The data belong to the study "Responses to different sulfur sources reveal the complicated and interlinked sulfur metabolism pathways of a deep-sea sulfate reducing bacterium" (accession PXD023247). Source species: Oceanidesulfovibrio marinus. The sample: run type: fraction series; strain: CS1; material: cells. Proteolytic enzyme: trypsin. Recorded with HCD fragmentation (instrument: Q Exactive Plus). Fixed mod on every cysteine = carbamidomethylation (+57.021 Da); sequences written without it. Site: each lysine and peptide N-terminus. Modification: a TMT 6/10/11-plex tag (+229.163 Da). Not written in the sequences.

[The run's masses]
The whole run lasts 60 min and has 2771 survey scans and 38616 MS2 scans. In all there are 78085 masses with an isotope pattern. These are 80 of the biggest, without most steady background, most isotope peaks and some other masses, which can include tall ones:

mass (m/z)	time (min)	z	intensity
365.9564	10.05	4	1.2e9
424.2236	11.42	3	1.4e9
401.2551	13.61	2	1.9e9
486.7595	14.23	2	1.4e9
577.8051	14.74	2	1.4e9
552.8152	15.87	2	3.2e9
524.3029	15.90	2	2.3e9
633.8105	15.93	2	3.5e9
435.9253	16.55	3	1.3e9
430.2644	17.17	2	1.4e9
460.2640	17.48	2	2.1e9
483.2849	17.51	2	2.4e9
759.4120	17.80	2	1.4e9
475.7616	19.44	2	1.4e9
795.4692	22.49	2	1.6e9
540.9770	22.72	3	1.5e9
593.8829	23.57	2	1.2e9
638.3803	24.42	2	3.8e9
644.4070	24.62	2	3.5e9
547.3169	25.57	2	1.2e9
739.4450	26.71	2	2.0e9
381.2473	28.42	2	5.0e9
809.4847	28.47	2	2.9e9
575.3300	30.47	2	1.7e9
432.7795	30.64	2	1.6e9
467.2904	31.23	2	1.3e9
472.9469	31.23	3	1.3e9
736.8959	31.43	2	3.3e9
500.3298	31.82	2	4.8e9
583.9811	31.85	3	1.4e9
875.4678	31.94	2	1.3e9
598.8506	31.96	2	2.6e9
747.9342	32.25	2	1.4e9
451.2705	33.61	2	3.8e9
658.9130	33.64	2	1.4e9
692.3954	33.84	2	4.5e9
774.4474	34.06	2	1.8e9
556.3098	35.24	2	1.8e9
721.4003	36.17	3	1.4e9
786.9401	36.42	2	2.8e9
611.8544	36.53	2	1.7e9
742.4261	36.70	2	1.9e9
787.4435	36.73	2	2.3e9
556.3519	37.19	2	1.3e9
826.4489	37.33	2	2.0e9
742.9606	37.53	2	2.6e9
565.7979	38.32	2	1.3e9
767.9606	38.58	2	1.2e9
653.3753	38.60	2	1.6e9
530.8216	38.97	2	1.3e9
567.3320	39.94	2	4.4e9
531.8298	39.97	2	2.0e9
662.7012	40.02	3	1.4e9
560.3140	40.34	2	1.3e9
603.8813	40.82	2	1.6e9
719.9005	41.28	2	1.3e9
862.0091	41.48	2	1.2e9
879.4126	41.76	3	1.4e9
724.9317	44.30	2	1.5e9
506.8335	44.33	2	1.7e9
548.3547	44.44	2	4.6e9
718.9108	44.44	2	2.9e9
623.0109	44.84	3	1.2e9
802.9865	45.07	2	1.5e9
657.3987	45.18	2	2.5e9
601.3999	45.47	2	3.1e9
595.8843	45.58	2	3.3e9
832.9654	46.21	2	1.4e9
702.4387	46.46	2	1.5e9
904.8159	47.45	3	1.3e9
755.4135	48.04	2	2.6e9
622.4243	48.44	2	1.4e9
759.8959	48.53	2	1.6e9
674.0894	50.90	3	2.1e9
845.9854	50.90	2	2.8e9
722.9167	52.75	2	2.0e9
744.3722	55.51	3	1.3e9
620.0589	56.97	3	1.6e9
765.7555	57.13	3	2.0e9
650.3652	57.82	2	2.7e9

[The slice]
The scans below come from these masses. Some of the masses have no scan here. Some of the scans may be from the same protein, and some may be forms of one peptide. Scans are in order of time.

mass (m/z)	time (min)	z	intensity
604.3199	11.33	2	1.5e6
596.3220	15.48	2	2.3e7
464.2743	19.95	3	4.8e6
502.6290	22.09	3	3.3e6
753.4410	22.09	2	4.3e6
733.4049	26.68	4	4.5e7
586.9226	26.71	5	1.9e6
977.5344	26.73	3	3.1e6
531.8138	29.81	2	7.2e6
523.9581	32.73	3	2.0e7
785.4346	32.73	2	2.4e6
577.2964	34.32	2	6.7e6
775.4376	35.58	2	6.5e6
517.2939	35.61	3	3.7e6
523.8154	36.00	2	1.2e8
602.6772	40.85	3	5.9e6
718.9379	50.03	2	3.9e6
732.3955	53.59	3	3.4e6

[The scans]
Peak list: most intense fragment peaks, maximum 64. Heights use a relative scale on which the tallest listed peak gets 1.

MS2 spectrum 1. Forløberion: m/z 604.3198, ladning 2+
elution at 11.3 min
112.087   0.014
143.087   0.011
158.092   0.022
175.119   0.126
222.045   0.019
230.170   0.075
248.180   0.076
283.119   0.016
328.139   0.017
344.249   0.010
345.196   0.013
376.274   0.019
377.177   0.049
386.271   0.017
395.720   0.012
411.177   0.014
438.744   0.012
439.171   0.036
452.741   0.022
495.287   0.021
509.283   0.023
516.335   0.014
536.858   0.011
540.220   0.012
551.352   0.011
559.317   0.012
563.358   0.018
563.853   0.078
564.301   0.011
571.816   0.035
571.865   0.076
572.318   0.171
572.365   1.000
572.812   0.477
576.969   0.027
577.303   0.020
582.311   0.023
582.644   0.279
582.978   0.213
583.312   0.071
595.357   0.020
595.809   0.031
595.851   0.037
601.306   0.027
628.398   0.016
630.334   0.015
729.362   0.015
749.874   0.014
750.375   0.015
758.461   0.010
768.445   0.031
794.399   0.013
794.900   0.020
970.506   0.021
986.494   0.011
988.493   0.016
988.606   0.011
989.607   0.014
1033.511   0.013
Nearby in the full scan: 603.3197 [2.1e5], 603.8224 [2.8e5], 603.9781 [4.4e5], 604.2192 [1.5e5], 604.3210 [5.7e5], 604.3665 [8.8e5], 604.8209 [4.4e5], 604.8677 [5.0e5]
Marked peaks:
mz,ion
112.087,R-NH3 immonium
158.092,y1-NH3
175.119,y1
230.170,tag ion
572.318,precursor-CH4SO²⁺
595.809,precursor-NH3²⁺
1033.511,b7
Possible identities:
1) ASQEM[+15.9949]LQR, possible

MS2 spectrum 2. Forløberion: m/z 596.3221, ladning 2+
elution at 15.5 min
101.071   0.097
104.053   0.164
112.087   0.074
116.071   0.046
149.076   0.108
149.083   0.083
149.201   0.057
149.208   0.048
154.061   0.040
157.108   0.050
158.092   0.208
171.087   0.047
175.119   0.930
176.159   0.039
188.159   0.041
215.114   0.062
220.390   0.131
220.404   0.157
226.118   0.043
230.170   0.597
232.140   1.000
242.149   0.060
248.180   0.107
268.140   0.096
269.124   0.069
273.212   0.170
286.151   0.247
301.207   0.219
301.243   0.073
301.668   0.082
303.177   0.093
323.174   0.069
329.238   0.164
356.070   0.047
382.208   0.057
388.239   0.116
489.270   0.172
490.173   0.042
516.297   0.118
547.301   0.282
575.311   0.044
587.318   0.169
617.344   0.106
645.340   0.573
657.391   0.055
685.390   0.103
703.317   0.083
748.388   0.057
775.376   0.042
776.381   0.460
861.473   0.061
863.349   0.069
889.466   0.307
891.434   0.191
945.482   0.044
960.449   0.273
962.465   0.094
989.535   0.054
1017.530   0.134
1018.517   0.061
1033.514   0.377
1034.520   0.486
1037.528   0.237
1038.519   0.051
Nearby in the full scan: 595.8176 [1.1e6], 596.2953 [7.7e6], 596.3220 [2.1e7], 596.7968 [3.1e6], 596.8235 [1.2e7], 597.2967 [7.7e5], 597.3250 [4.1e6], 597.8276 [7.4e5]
Marked peaks:
mz,ion
101.071,Q immonium
104.053,M immonium
112.087,R-NH3 immonium
157.108,y1-H2O
158.092,y1-NH3
175.119,y1
230.170,tag ion
242.149,int. LQ
273.212,a1
286.151,y2-NH3
301.207,b1
303.177,y2
388.239,b2
516.297,b3
547.301,y4
587.318,precursor-H2O²⁺
617.344,a4
645.340,b4
748.388,a5
776.381,b5
861.473,a6
889.466,b6
891.434,y7
1017.530,b7
Possible identities:
1) ASQEMLQR, confident

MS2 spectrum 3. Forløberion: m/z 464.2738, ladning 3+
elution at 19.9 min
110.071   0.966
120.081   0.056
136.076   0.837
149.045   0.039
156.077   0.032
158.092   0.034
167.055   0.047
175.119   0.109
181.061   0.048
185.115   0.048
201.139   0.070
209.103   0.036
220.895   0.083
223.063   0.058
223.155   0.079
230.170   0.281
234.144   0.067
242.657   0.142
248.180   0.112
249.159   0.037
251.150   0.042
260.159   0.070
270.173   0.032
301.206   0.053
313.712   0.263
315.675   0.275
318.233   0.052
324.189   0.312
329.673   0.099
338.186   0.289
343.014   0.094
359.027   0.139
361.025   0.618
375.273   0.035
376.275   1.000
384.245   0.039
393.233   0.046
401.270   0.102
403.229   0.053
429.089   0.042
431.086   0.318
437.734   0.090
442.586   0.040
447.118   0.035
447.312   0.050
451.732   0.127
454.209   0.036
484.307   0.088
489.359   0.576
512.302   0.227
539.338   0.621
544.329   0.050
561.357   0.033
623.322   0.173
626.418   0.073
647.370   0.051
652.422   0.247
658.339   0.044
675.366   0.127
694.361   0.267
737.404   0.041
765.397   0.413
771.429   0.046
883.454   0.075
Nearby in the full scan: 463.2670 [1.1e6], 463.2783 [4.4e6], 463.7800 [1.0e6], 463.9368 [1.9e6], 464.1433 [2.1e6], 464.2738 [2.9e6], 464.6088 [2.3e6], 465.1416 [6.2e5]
Marked peaks:
mz,ion
110.071,H immonium
136.076,Y immonium
209.103,int. AH
223.155,int. HI-CO
230.170,tag ion
251.150,int. HI
313.712,y3²⁺
376.275,y1
393.233,b1
451.732,b6²⁺
489.359,y2
623.322,b3
626.418,y3
694.361,b4
737.404,a5
765.397,b5
Possible identities:
1) YTEAAHIK, confident

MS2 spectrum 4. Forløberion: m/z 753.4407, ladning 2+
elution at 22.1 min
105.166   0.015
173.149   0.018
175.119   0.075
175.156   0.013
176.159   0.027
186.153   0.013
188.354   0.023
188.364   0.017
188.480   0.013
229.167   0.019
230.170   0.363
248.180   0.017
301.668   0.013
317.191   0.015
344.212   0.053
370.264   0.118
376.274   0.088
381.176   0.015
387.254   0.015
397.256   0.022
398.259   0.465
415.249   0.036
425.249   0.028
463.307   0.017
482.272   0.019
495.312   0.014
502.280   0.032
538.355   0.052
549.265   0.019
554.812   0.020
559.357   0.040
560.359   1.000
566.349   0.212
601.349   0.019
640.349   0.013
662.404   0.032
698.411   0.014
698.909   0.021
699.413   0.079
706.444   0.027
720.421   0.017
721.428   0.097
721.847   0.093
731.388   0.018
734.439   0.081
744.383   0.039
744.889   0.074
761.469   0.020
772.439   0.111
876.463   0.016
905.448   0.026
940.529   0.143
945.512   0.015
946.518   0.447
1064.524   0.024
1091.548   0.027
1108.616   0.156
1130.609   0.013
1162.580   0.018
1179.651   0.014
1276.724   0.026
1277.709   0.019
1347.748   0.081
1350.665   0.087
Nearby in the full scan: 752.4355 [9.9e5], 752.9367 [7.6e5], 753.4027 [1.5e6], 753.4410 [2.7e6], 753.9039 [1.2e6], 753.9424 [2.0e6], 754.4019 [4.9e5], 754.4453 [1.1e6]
Marked peaks:
mz,ion
230.170,tag ion
370.264,a2
376.274,y1
381.176,int. PAPD
398.259,b2
463.307,y2
495.312,b3
538.355,a4
549.265,int. PAPAPD
554.812,y9²⁺
560.359,y3
566.349,b4
706.444,a6
734.439,b6
772.439,y5
940.529,y7
946.518,b8
1108.616,y9
1130.609,b10
1179.651,y10
Possible identities:
1) PAPAPAPDPSK, confident

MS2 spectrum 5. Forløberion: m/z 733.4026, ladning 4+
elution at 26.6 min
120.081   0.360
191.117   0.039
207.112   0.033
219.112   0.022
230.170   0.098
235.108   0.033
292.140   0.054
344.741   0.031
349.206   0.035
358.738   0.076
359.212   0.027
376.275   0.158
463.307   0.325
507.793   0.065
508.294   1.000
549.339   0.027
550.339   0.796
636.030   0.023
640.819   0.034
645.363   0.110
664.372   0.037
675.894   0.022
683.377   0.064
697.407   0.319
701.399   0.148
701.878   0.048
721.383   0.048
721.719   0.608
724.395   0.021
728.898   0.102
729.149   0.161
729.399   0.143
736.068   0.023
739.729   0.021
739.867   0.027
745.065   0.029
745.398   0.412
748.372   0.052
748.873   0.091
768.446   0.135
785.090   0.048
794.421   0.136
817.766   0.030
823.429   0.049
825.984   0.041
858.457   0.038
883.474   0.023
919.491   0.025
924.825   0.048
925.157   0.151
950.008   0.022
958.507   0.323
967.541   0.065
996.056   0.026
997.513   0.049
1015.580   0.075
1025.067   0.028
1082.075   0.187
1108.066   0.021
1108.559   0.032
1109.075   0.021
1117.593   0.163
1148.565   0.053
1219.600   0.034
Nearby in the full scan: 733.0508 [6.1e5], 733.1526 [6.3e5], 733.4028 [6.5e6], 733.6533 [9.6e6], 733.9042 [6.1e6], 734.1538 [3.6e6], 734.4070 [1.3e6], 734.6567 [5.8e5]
Marked peaks:
mz,ion
120.081,F immonium
191.117,int. AF-CO
207.112,int. FS-CO
219.112,int. AF
230.170,tag ion
235.108,int. FS
349.206,y4²⁺
358.738,b2²⁺
359.212,b1
376.275,y1
463.307,y2
508.294,b5²⁺
550.339,y3
640.819,y11²⁺
645.363,b14³⁺
664.372,b15³⁺
675.894,b8-NH3²⁺
683.377,b16³⁺
697.407,y4
721.719,b17³⁺
728.898,precursor-H2O⁴⁺
729.149,precursor-NH3⁴⁺
729.399,precursor-NH3⁴⁺ isotope
745.398,b18³⁺
768.446,y5
794.421,b19³⁺
823.429,b20³⁺
825.984,b11²⁺
883.474,y6
958.507,y17²⁺
967.541,b14²⁺
996.056,b15²⁺
997.513,y8
1015.580,b5
1082.075,b17²⁺
1108.066,y20²⁺
1108.559,y20²⁺ isotope
1109.075,b18-NH3²⁺
1117.593,b18²⁺
Possible identities:
1) EKPSDPVRPVSPGEGGDAFSSK, confident

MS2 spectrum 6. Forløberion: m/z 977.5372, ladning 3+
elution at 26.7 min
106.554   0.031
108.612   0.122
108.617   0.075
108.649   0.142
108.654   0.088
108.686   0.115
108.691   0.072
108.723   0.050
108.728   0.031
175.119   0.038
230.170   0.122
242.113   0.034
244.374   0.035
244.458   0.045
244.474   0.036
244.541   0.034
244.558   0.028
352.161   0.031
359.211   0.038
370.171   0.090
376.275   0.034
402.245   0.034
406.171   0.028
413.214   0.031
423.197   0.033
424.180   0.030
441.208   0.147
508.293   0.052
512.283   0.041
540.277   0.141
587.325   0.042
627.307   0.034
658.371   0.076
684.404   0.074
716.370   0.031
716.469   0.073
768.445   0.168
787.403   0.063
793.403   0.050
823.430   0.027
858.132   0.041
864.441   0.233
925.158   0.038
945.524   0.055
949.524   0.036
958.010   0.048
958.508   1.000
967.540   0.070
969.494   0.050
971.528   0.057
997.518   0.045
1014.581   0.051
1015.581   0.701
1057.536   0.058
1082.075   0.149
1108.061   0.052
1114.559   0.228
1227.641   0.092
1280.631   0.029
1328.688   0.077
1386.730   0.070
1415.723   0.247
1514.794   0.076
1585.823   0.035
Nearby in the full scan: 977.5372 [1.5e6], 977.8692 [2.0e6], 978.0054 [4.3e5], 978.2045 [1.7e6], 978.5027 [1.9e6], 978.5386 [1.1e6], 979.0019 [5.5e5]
Same neutral mass as scan 5, at another charge and at about the same time. Shared peaks include that scan's b5²⁺, b14²⁺, b17²⁺, y1, y5, y8, y17²⁺ and y20²⁺.
Marked peaks:
mz,ion
230.170,tag ion
242.113,int. SPG
359.211,b1
376.275,y1
508.293,b5²⁺
684.404,b8²⁺
716.469,b2
768.445,y5
858.132,y21³⁺
958.508,y17²⁺
967.540,b14²⁺
971.528,precursor-H2O³⁺
997.518,y8
1015.581,b5
1082.075,b17²⁺
1108.061,y20²⁺
1280.631,y11
Possible identities:
1) EKPSDPVRPVSPGEGGDAFSSK, probable

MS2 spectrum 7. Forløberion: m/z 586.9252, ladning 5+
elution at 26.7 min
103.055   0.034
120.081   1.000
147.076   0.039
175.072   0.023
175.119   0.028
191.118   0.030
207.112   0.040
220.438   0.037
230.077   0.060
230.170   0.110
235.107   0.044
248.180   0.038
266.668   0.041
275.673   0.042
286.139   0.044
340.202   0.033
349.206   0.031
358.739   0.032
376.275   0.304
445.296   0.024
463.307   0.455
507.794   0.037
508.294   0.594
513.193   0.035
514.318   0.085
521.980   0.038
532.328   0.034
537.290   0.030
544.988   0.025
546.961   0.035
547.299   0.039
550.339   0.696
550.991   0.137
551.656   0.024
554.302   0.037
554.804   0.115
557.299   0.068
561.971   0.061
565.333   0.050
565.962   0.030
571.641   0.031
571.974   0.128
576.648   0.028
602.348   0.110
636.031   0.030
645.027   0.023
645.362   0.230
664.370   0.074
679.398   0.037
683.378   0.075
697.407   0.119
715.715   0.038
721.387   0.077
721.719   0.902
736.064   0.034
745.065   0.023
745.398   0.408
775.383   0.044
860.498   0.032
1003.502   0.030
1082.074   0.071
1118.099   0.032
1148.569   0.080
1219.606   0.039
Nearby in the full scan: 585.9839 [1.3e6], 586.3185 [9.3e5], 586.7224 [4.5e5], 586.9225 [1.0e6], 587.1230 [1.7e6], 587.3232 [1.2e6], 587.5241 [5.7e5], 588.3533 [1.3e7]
The same neutral mass as scan 6, in a different charge state and at about the same time. The peaks in common include scan 6's b5²⁺, b17²⁺ and y1.
Marked peaks:
mz,ion
120.081,F immonium
147.076,int. SS-CO
175.072,int. SS
207.112,int. FS-CO
230.077,int. GGD
230.170,tag ion
235.107,int. FS
266.668,y3-H2O²⁺
275.673,y3²⁺
340.202,y4-H2O²⁺
349.206,y4²⁺
358.739,b2²⁺
376.275,y1
445.296,y2-H2O
463.307,y2
508.294,b5²⁺
513.193,int. PGEGGD
521.980,b10³⁺
532.328,y3-H2O
550.339,y3
550.991,b11³⁺
602.348,b13³⁺
645.362,b14³⁺
664.370,b15³⁺
679.398,y4-H2O
683.378,b16³⁺
697.407,y4
721.719,b17³⁺
745.398,b18³⁺
1082.074,b17²⁺
Possible identities:
1) EKPSDPVRPVSPGEGGDAFSSK, confident

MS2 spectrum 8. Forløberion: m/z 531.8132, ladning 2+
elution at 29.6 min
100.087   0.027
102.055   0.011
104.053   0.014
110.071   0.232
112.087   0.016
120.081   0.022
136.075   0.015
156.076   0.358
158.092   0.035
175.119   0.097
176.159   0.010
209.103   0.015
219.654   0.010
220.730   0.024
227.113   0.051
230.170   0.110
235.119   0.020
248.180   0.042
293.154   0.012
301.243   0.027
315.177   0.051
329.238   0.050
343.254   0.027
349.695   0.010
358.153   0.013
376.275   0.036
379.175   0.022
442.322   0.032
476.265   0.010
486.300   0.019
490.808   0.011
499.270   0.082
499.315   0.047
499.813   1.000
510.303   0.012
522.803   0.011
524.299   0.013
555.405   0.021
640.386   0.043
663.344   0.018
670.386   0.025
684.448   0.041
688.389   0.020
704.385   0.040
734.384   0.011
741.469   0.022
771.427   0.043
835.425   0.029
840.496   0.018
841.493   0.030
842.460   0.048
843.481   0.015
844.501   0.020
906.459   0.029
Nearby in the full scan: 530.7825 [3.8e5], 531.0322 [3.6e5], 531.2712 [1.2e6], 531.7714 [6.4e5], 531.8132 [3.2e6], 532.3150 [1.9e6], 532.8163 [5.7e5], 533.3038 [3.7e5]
Marked peaks:
mz,ion
102.055,E immonium
104.053,M immonium
112.087,R-NH3 immonium
158.092,y1-NH3
175.119,y1
230.170,tag ion
301.243,a1
315.177,y3-CH4SO
329.238,b1
379.175,y3
442.322,b2
499.813,precursor-CH4SO²⁺
522.803,precursor-H2O²⁺
555.405,b3
670.386,y6-CH4SO
684.448,b4
734.384,y6
741.469,b5
Possible identities:
1) VLLEGM[+15.9949]R, likely

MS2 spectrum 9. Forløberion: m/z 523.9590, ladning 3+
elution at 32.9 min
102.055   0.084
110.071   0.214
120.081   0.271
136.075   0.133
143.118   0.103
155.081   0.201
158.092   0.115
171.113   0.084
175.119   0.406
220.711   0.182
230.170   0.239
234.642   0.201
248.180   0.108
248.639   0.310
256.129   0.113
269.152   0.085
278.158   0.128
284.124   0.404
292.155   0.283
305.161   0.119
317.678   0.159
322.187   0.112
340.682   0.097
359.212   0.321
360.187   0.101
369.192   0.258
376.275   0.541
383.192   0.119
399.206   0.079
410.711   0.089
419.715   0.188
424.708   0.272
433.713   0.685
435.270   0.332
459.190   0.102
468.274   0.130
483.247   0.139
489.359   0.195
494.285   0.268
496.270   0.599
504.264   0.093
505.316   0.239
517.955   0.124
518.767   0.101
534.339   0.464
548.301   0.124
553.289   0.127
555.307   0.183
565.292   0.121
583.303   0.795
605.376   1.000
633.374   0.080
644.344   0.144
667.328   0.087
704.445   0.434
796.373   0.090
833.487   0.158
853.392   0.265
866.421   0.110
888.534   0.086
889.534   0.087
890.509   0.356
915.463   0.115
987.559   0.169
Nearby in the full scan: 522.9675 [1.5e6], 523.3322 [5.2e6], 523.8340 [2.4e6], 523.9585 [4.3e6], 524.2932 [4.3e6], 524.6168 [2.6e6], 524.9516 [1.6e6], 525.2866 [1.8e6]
Marked peaks:
mz,ion
102.055,E immonium
110.071,H immonium
120.081,F immonium
143.118,int. VA-CO
155.081,int. PG
158.092,y1-NH3
171.113,int. VA
175.119,y1
230.170,tag ion
248.639,b2²⁺
284.124,int. PGE
292.155,b3²⁺
305.161,y2-NH3
322.187,y2
340.682,b4²⁺
359.212,b1
360.187,b5-H2O²⁺
369.192,b5²⁺
383.192,int. PGEV
424.708,b6-H2O²⁺
433.713,b6²⁺
435.270,y3
468.274,a2
483.247,b7²⁺
494.285,y9²⁺
496.270,b2
517.955,precursor-H2O³⁺
518.767,b8²⁺
534.339,y4
555.307,a3
565.292,b3-H2O
583.303,b3
605.376,y5
704.445,y6
833.487,y7
866.421,b6
890.509,y8
987.559,y9
Possible identities:
1) EHSPGEVAVLFR, confident

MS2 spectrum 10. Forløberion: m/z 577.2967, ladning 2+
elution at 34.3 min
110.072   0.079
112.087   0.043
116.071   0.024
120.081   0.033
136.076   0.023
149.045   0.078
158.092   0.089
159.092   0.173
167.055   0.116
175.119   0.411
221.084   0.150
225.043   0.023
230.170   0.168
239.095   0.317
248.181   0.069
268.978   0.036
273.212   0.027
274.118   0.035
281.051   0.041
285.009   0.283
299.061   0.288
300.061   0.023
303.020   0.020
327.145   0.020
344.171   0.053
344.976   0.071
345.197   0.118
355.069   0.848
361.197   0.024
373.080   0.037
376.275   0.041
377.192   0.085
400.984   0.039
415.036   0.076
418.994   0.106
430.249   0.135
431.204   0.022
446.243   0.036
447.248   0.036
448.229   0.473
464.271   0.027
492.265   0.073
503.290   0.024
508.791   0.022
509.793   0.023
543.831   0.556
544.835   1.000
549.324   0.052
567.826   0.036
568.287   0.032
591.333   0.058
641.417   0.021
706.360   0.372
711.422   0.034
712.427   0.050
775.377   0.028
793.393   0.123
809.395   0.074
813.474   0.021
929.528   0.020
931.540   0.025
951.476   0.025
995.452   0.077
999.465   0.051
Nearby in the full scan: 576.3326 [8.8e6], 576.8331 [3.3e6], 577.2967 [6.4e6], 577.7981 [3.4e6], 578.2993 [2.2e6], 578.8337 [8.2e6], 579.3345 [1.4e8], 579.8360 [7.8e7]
Marked peaks:
mz,ion
112.087,R-NH3 immonium
120.081,F immonium
158.092,y1-NH3
159.092,W immonium
175.119,y1
230.170,tag ion
344.171,y2-NH3
345.197,b1
361.197,y2
431.204,y3-NH3
448.229,y3
464.271,a2
492.265,b2
568.287,precursor-H2O²⁺
591.333,b3
706.360,b4
775.377,b5-H2O
793.393,b5
809.395,y6
Possible identities:
1) DFVDSWR, confident

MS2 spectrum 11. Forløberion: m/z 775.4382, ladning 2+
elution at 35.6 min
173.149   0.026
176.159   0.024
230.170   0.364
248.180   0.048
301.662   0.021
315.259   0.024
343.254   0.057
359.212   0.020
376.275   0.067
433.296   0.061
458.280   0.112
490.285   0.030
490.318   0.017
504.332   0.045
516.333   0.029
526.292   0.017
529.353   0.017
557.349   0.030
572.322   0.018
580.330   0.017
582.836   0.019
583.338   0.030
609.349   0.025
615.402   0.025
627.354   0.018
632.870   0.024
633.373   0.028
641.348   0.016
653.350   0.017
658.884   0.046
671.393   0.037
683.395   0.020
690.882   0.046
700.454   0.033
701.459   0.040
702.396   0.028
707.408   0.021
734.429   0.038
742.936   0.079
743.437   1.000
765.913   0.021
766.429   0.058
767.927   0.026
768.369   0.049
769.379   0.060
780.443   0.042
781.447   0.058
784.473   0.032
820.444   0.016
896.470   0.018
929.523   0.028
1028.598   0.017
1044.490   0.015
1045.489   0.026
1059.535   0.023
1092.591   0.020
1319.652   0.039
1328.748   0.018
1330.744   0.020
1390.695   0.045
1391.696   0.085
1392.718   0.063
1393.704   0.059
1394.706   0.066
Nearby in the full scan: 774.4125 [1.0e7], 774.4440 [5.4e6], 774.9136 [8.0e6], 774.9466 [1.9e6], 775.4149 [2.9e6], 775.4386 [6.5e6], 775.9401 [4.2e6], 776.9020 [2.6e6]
Marked peaks:
mz,ion
230.170,tag ion
315.259,a1
343.254,b1
376.275,y1
433.296,y2
458.280,b2
516.333,y3-CH4SO
529.353,a3
557.349,b3
580.330,y3
671.393,b4
702.396,y5-CH4SO
743.437,precursor-CH4SO²⁺
766.429,precursor-H2O²⁺
784.473,b5
929.523,y7-CH4SO
1028.598,y8-CH4SO
1092.591,y8
Possible identities:
1) LDVNLGEM[+15.9949]GK, confident

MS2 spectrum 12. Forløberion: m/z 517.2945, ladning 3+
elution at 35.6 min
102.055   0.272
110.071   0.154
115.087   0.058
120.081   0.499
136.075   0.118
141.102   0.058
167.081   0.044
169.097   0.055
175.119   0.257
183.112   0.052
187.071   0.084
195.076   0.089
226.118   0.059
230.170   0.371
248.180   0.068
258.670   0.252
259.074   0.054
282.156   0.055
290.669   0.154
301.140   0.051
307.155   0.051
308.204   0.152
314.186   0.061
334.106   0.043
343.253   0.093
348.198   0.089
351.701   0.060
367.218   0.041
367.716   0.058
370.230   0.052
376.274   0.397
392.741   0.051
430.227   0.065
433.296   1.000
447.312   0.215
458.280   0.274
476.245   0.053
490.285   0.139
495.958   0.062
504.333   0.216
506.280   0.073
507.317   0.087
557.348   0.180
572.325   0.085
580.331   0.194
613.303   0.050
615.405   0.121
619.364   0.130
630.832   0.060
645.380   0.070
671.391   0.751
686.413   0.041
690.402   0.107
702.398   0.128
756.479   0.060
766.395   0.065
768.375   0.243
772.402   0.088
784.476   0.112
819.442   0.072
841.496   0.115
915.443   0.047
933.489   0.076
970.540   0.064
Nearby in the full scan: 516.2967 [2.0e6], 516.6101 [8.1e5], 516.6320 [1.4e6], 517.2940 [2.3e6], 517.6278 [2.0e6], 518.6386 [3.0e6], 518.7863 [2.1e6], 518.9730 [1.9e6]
The same neutral mass as scan 11, in a different charge state and at about the same time. Recurring here: scan 11's b1, b2, b3, b4, b5, y1, y2 and y3.
Marked peaks:
mz,ion
102.055,E immonium
230.170,tag ion
258.670,y3-CH4SO²⁺
282.156,y3-NH3²⁺
290.669,y3²⁺
334.106,int. GEM[+15.9949]
343.253,b1
376.274,y1
433.296,y2
458.280,b2
495.958,precursor-CH4SO³⁺
557.348,b3
580.331,y3
671.391,b4
702.398,y5-CH4SO
756.479,a5
766.395,y5
784.476,b5
841.496,b6
970.540,b7
Possible identities:
1) LDVNLGEM[+15.9949]GK, confident
Probable co-eluting peptide: EFLAENPAAK (3+, m/z 516.63): y2 447.312, b2 506.280, y4 615.405, b3 619.364, b4 690.402, b5 819.442, b6 933.489

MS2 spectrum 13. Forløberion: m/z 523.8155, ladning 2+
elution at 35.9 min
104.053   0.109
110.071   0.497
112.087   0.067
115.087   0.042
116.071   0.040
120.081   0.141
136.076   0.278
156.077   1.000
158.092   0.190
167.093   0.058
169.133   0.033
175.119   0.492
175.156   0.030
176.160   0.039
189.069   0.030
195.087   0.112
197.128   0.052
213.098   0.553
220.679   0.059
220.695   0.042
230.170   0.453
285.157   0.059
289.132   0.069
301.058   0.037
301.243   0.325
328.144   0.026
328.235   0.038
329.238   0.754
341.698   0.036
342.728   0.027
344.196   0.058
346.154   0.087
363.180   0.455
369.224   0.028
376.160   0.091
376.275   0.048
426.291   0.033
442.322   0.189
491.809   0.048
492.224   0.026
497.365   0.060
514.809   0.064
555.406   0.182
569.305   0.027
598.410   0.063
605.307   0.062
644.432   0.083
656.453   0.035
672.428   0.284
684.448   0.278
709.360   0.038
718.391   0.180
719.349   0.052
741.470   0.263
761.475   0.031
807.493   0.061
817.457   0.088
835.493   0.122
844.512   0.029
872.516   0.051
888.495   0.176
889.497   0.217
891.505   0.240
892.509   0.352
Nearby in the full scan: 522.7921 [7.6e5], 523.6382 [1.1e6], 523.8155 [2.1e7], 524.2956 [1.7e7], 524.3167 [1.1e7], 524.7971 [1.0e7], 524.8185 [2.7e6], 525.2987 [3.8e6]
Marked peaks:
mz,ion
104.053,M immonium
112.087,R-NH3 immonium
158.092,y1-NH3
175.119,y1
230.170,tag ion
289.132,y2-NH3
301.243,a1
329.238,b1
346.154,y3-NH3
363.180,y3
442.322,b2
492.224,y4
514.809,precursor-H2O²⁺
555.406,b3
605.307,y5
656.453,a4
684.448,b4
718.391,y6
741.470,b5
844.512,a6
872.516,b6
Possible identities:
1) VLLEGMR, confident

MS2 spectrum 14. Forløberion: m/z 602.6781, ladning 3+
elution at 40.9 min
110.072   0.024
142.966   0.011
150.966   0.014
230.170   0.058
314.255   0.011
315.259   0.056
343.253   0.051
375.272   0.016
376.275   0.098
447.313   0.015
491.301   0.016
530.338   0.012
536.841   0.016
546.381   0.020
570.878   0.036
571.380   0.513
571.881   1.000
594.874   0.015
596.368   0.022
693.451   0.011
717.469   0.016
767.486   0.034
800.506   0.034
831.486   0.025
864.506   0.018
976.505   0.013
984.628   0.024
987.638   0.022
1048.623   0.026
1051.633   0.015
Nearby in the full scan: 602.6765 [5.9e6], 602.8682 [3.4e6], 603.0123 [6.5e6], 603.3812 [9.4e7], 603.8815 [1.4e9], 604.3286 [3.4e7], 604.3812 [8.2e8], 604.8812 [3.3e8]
Marked peaks:
mz,ion
110.072,H immonium
230.170,tag ion
376.275,y1
447.313,y2
546.381,y3
693.451,y4
976.505,b6
Possible identities:
1) FW[+31.9898]PGVQHFVAK, unlikely

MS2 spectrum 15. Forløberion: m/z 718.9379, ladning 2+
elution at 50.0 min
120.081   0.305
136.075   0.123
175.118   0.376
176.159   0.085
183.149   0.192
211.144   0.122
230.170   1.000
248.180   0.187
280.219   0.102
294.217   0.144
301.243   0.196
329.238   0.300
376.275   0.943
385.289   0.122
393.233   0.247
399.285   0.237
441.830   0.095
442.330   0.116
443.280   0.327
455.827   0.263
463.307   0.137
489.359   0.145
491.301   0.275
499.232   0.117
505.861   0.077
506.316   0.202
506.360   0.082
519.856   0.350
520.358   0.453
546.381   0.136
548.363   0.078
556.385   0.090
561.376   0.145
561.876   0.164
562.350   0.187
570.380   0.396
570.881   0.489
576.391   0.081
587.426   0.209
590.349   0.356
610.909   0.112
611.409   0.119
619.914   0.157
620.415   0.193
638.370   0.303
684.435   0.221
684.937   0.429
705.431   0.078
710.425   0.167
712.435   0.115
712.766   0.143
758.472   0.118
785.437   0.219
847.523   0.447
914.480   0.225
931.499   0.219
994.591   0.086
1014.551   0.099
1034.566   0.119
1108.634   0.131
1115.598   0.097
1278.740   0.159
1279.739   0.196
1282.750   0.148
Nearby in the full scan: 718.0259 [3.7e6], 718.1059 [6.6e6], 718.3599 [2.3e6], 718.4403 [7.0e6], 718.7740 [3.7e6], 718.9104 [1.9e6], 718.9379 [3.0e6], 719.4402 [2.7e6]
Marked peaks:
mz,ion
120.081,F immonium
230.170,tag ion
301.243,a1
329.238,b1
376.275,y1
443.280,b2
489.359,y2
546.381,y3
562.350,a3
590.349,b3
710.425,precursor-NH3²⁺
847.523,y6
994.591,y7
1108.634,y8
Possible identities:
1) VNFPGFGLK, confident

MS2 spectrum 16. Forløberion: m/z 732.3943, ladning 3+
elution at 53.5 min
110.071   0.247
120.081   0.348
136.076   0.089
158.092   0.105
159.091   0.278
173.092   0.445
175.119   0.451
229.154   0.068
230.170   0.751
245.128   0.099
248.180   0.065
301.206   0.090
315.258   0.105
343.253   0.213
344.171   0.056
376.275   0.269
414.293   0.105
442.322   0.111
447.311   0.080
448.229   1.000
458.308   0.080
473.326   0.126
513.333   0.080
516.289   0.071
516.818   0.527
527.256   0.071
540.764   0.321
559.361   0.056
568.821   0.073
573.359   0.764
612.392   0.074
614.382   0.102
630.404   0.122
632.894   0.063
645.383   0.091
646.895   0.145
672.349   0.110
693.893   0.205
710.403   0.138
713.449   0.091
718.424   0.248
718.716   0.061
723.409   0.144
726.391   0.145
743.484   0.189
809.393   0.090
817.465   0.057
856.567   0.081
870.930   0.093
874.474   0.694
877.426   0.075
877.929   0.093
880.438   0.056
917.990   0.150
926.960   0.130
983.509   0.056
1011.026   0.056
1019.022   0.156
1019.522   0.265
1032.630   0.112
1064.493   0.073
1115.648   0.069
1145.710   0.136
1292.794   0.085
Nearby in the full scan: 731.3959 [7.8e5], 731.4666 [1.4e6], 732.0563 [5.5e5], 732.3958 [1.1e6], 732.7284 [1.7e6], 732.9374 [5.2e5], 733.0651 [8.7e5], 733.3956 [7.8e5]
Compared with scan 10, the neutral mass is about 1041.58 Da heavier. The peaks in common include that scan's y1, y3 and y6.
Marked peaks:
mz,ion
120.081,F immonium
158.092,y1-NH3
159.091,W immonium
175.119,y1
230.170,tag ion
315.258,a1
343.253,b1
344.171,y2-NH3
442.322,b2
448.229,y3
540.764,y8²⁺
612.392,b4-H2O
630.404,b4
693.893,b11²⁺
726.391,precursor-H2O³⁺
743.484,b5
809.393,y6
856.567,b6
874.474,b14²⁺
877.426,y15²⁺
877.929,y15²⁺ isotope
917.990,b15²⁺
926.960,y16²⁺
1011.026,b16²⁺
1115.648,b9
Possible identities:
1) LVTSLLSGDRDFVDSWR, confident

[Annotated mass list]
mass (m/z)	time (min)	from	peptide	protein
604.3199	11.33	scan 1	ASQEM[+15.9949]LQR (uncertain)	DNA 3'-5' helicase (A0A6P1ZFX8), if the peptide is right
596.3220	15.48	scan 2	ASQEMLQR	DNA 3'-5' helicase (A0A6P1ZFX8)
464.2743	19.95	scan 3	YTEAAHIK	DNA 3'-5' helicase (A0A6P1ZFX8)
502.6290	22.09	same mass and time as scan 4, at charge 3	PAPAPAPDPSK	DNA 3'-5' helicase (A0A6P1ZFX8)
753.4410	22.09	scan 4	PAPAPAPDPSK	DNA 3'-5' helicase (A0A6P1ZFX8)
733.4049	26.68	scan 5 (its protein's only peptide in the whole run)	EKPSDPVRPVSPGEGGDAFSSK	Polymer-forming cytoskeletal protein (A0A6P1ZJG3) (rests on one peptide)
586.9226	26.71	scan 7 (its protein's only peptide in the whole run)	EKPSDPVRPVSPGEGGDAFSSK	Polymer-forming cytoskeletal protein (A0A6P1ZJG3) (rests on one peptide)
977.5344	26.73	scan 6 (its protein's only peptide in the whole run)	EKPSDPVRPVSPGEGGDAFSSK	Polymer-forming cytoskeletal protein (A0A6P1ZJG3) (rests on one peptide)
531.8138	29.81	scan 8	VLLEGM[+15.9949]R (uncertain)	metG, if the peptide is right
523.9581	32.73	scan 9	EHSPGEVAVLFR	DNA 3'-5' helicase (A0A6P1ZFX8)
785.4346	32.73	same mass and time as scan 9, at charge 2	EHSPGEVAVLFR	DNA 3'-5' helicase (A0A6P1ZFX8)
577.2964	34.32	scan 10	DFVDSWR	DNA 3'-5' helicase (A0A6P1ZFX8)
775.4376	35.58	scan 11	LDVNLGEM[+15.9949]GK	metG
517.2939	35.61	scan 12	LDVNLGEM[+15.9949]GK	metG
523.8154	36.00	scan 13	VLLEGMR	metG
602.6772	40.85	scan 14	FW[+31.9898]PGVQHFVAK (only a guess)	metG, if the peptide is right
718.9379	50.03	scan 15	VNFPGFGLK	DNA 3'-5' helicase (A0A6P1ZFX8)
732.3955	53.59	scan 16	LVTSLLSGDRDFVDSWR	DNA 3'-5' helicase (A0A6P1ZFX8)

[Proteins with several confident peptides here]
- Scans 2, 3, 4, 9, 10, 15 and 16: 7 peptides of DNA 3'-5' helicase (DQK91_10835, A0A6P1ZFX8). These scans cover residues 64-71, 349-360, 387-394, 430-446, 671-681 and 706-714 of its 726 residues. Scan 1 may belong here too.
- Scans 11, 12 and 13: 2 peptides of Methionine--tRNA ligase (metG, A0ABX6NAD1). These scans cover residues 445-451 and 578-587 of its 653 residues. Scans 8 and 14 may belong here too.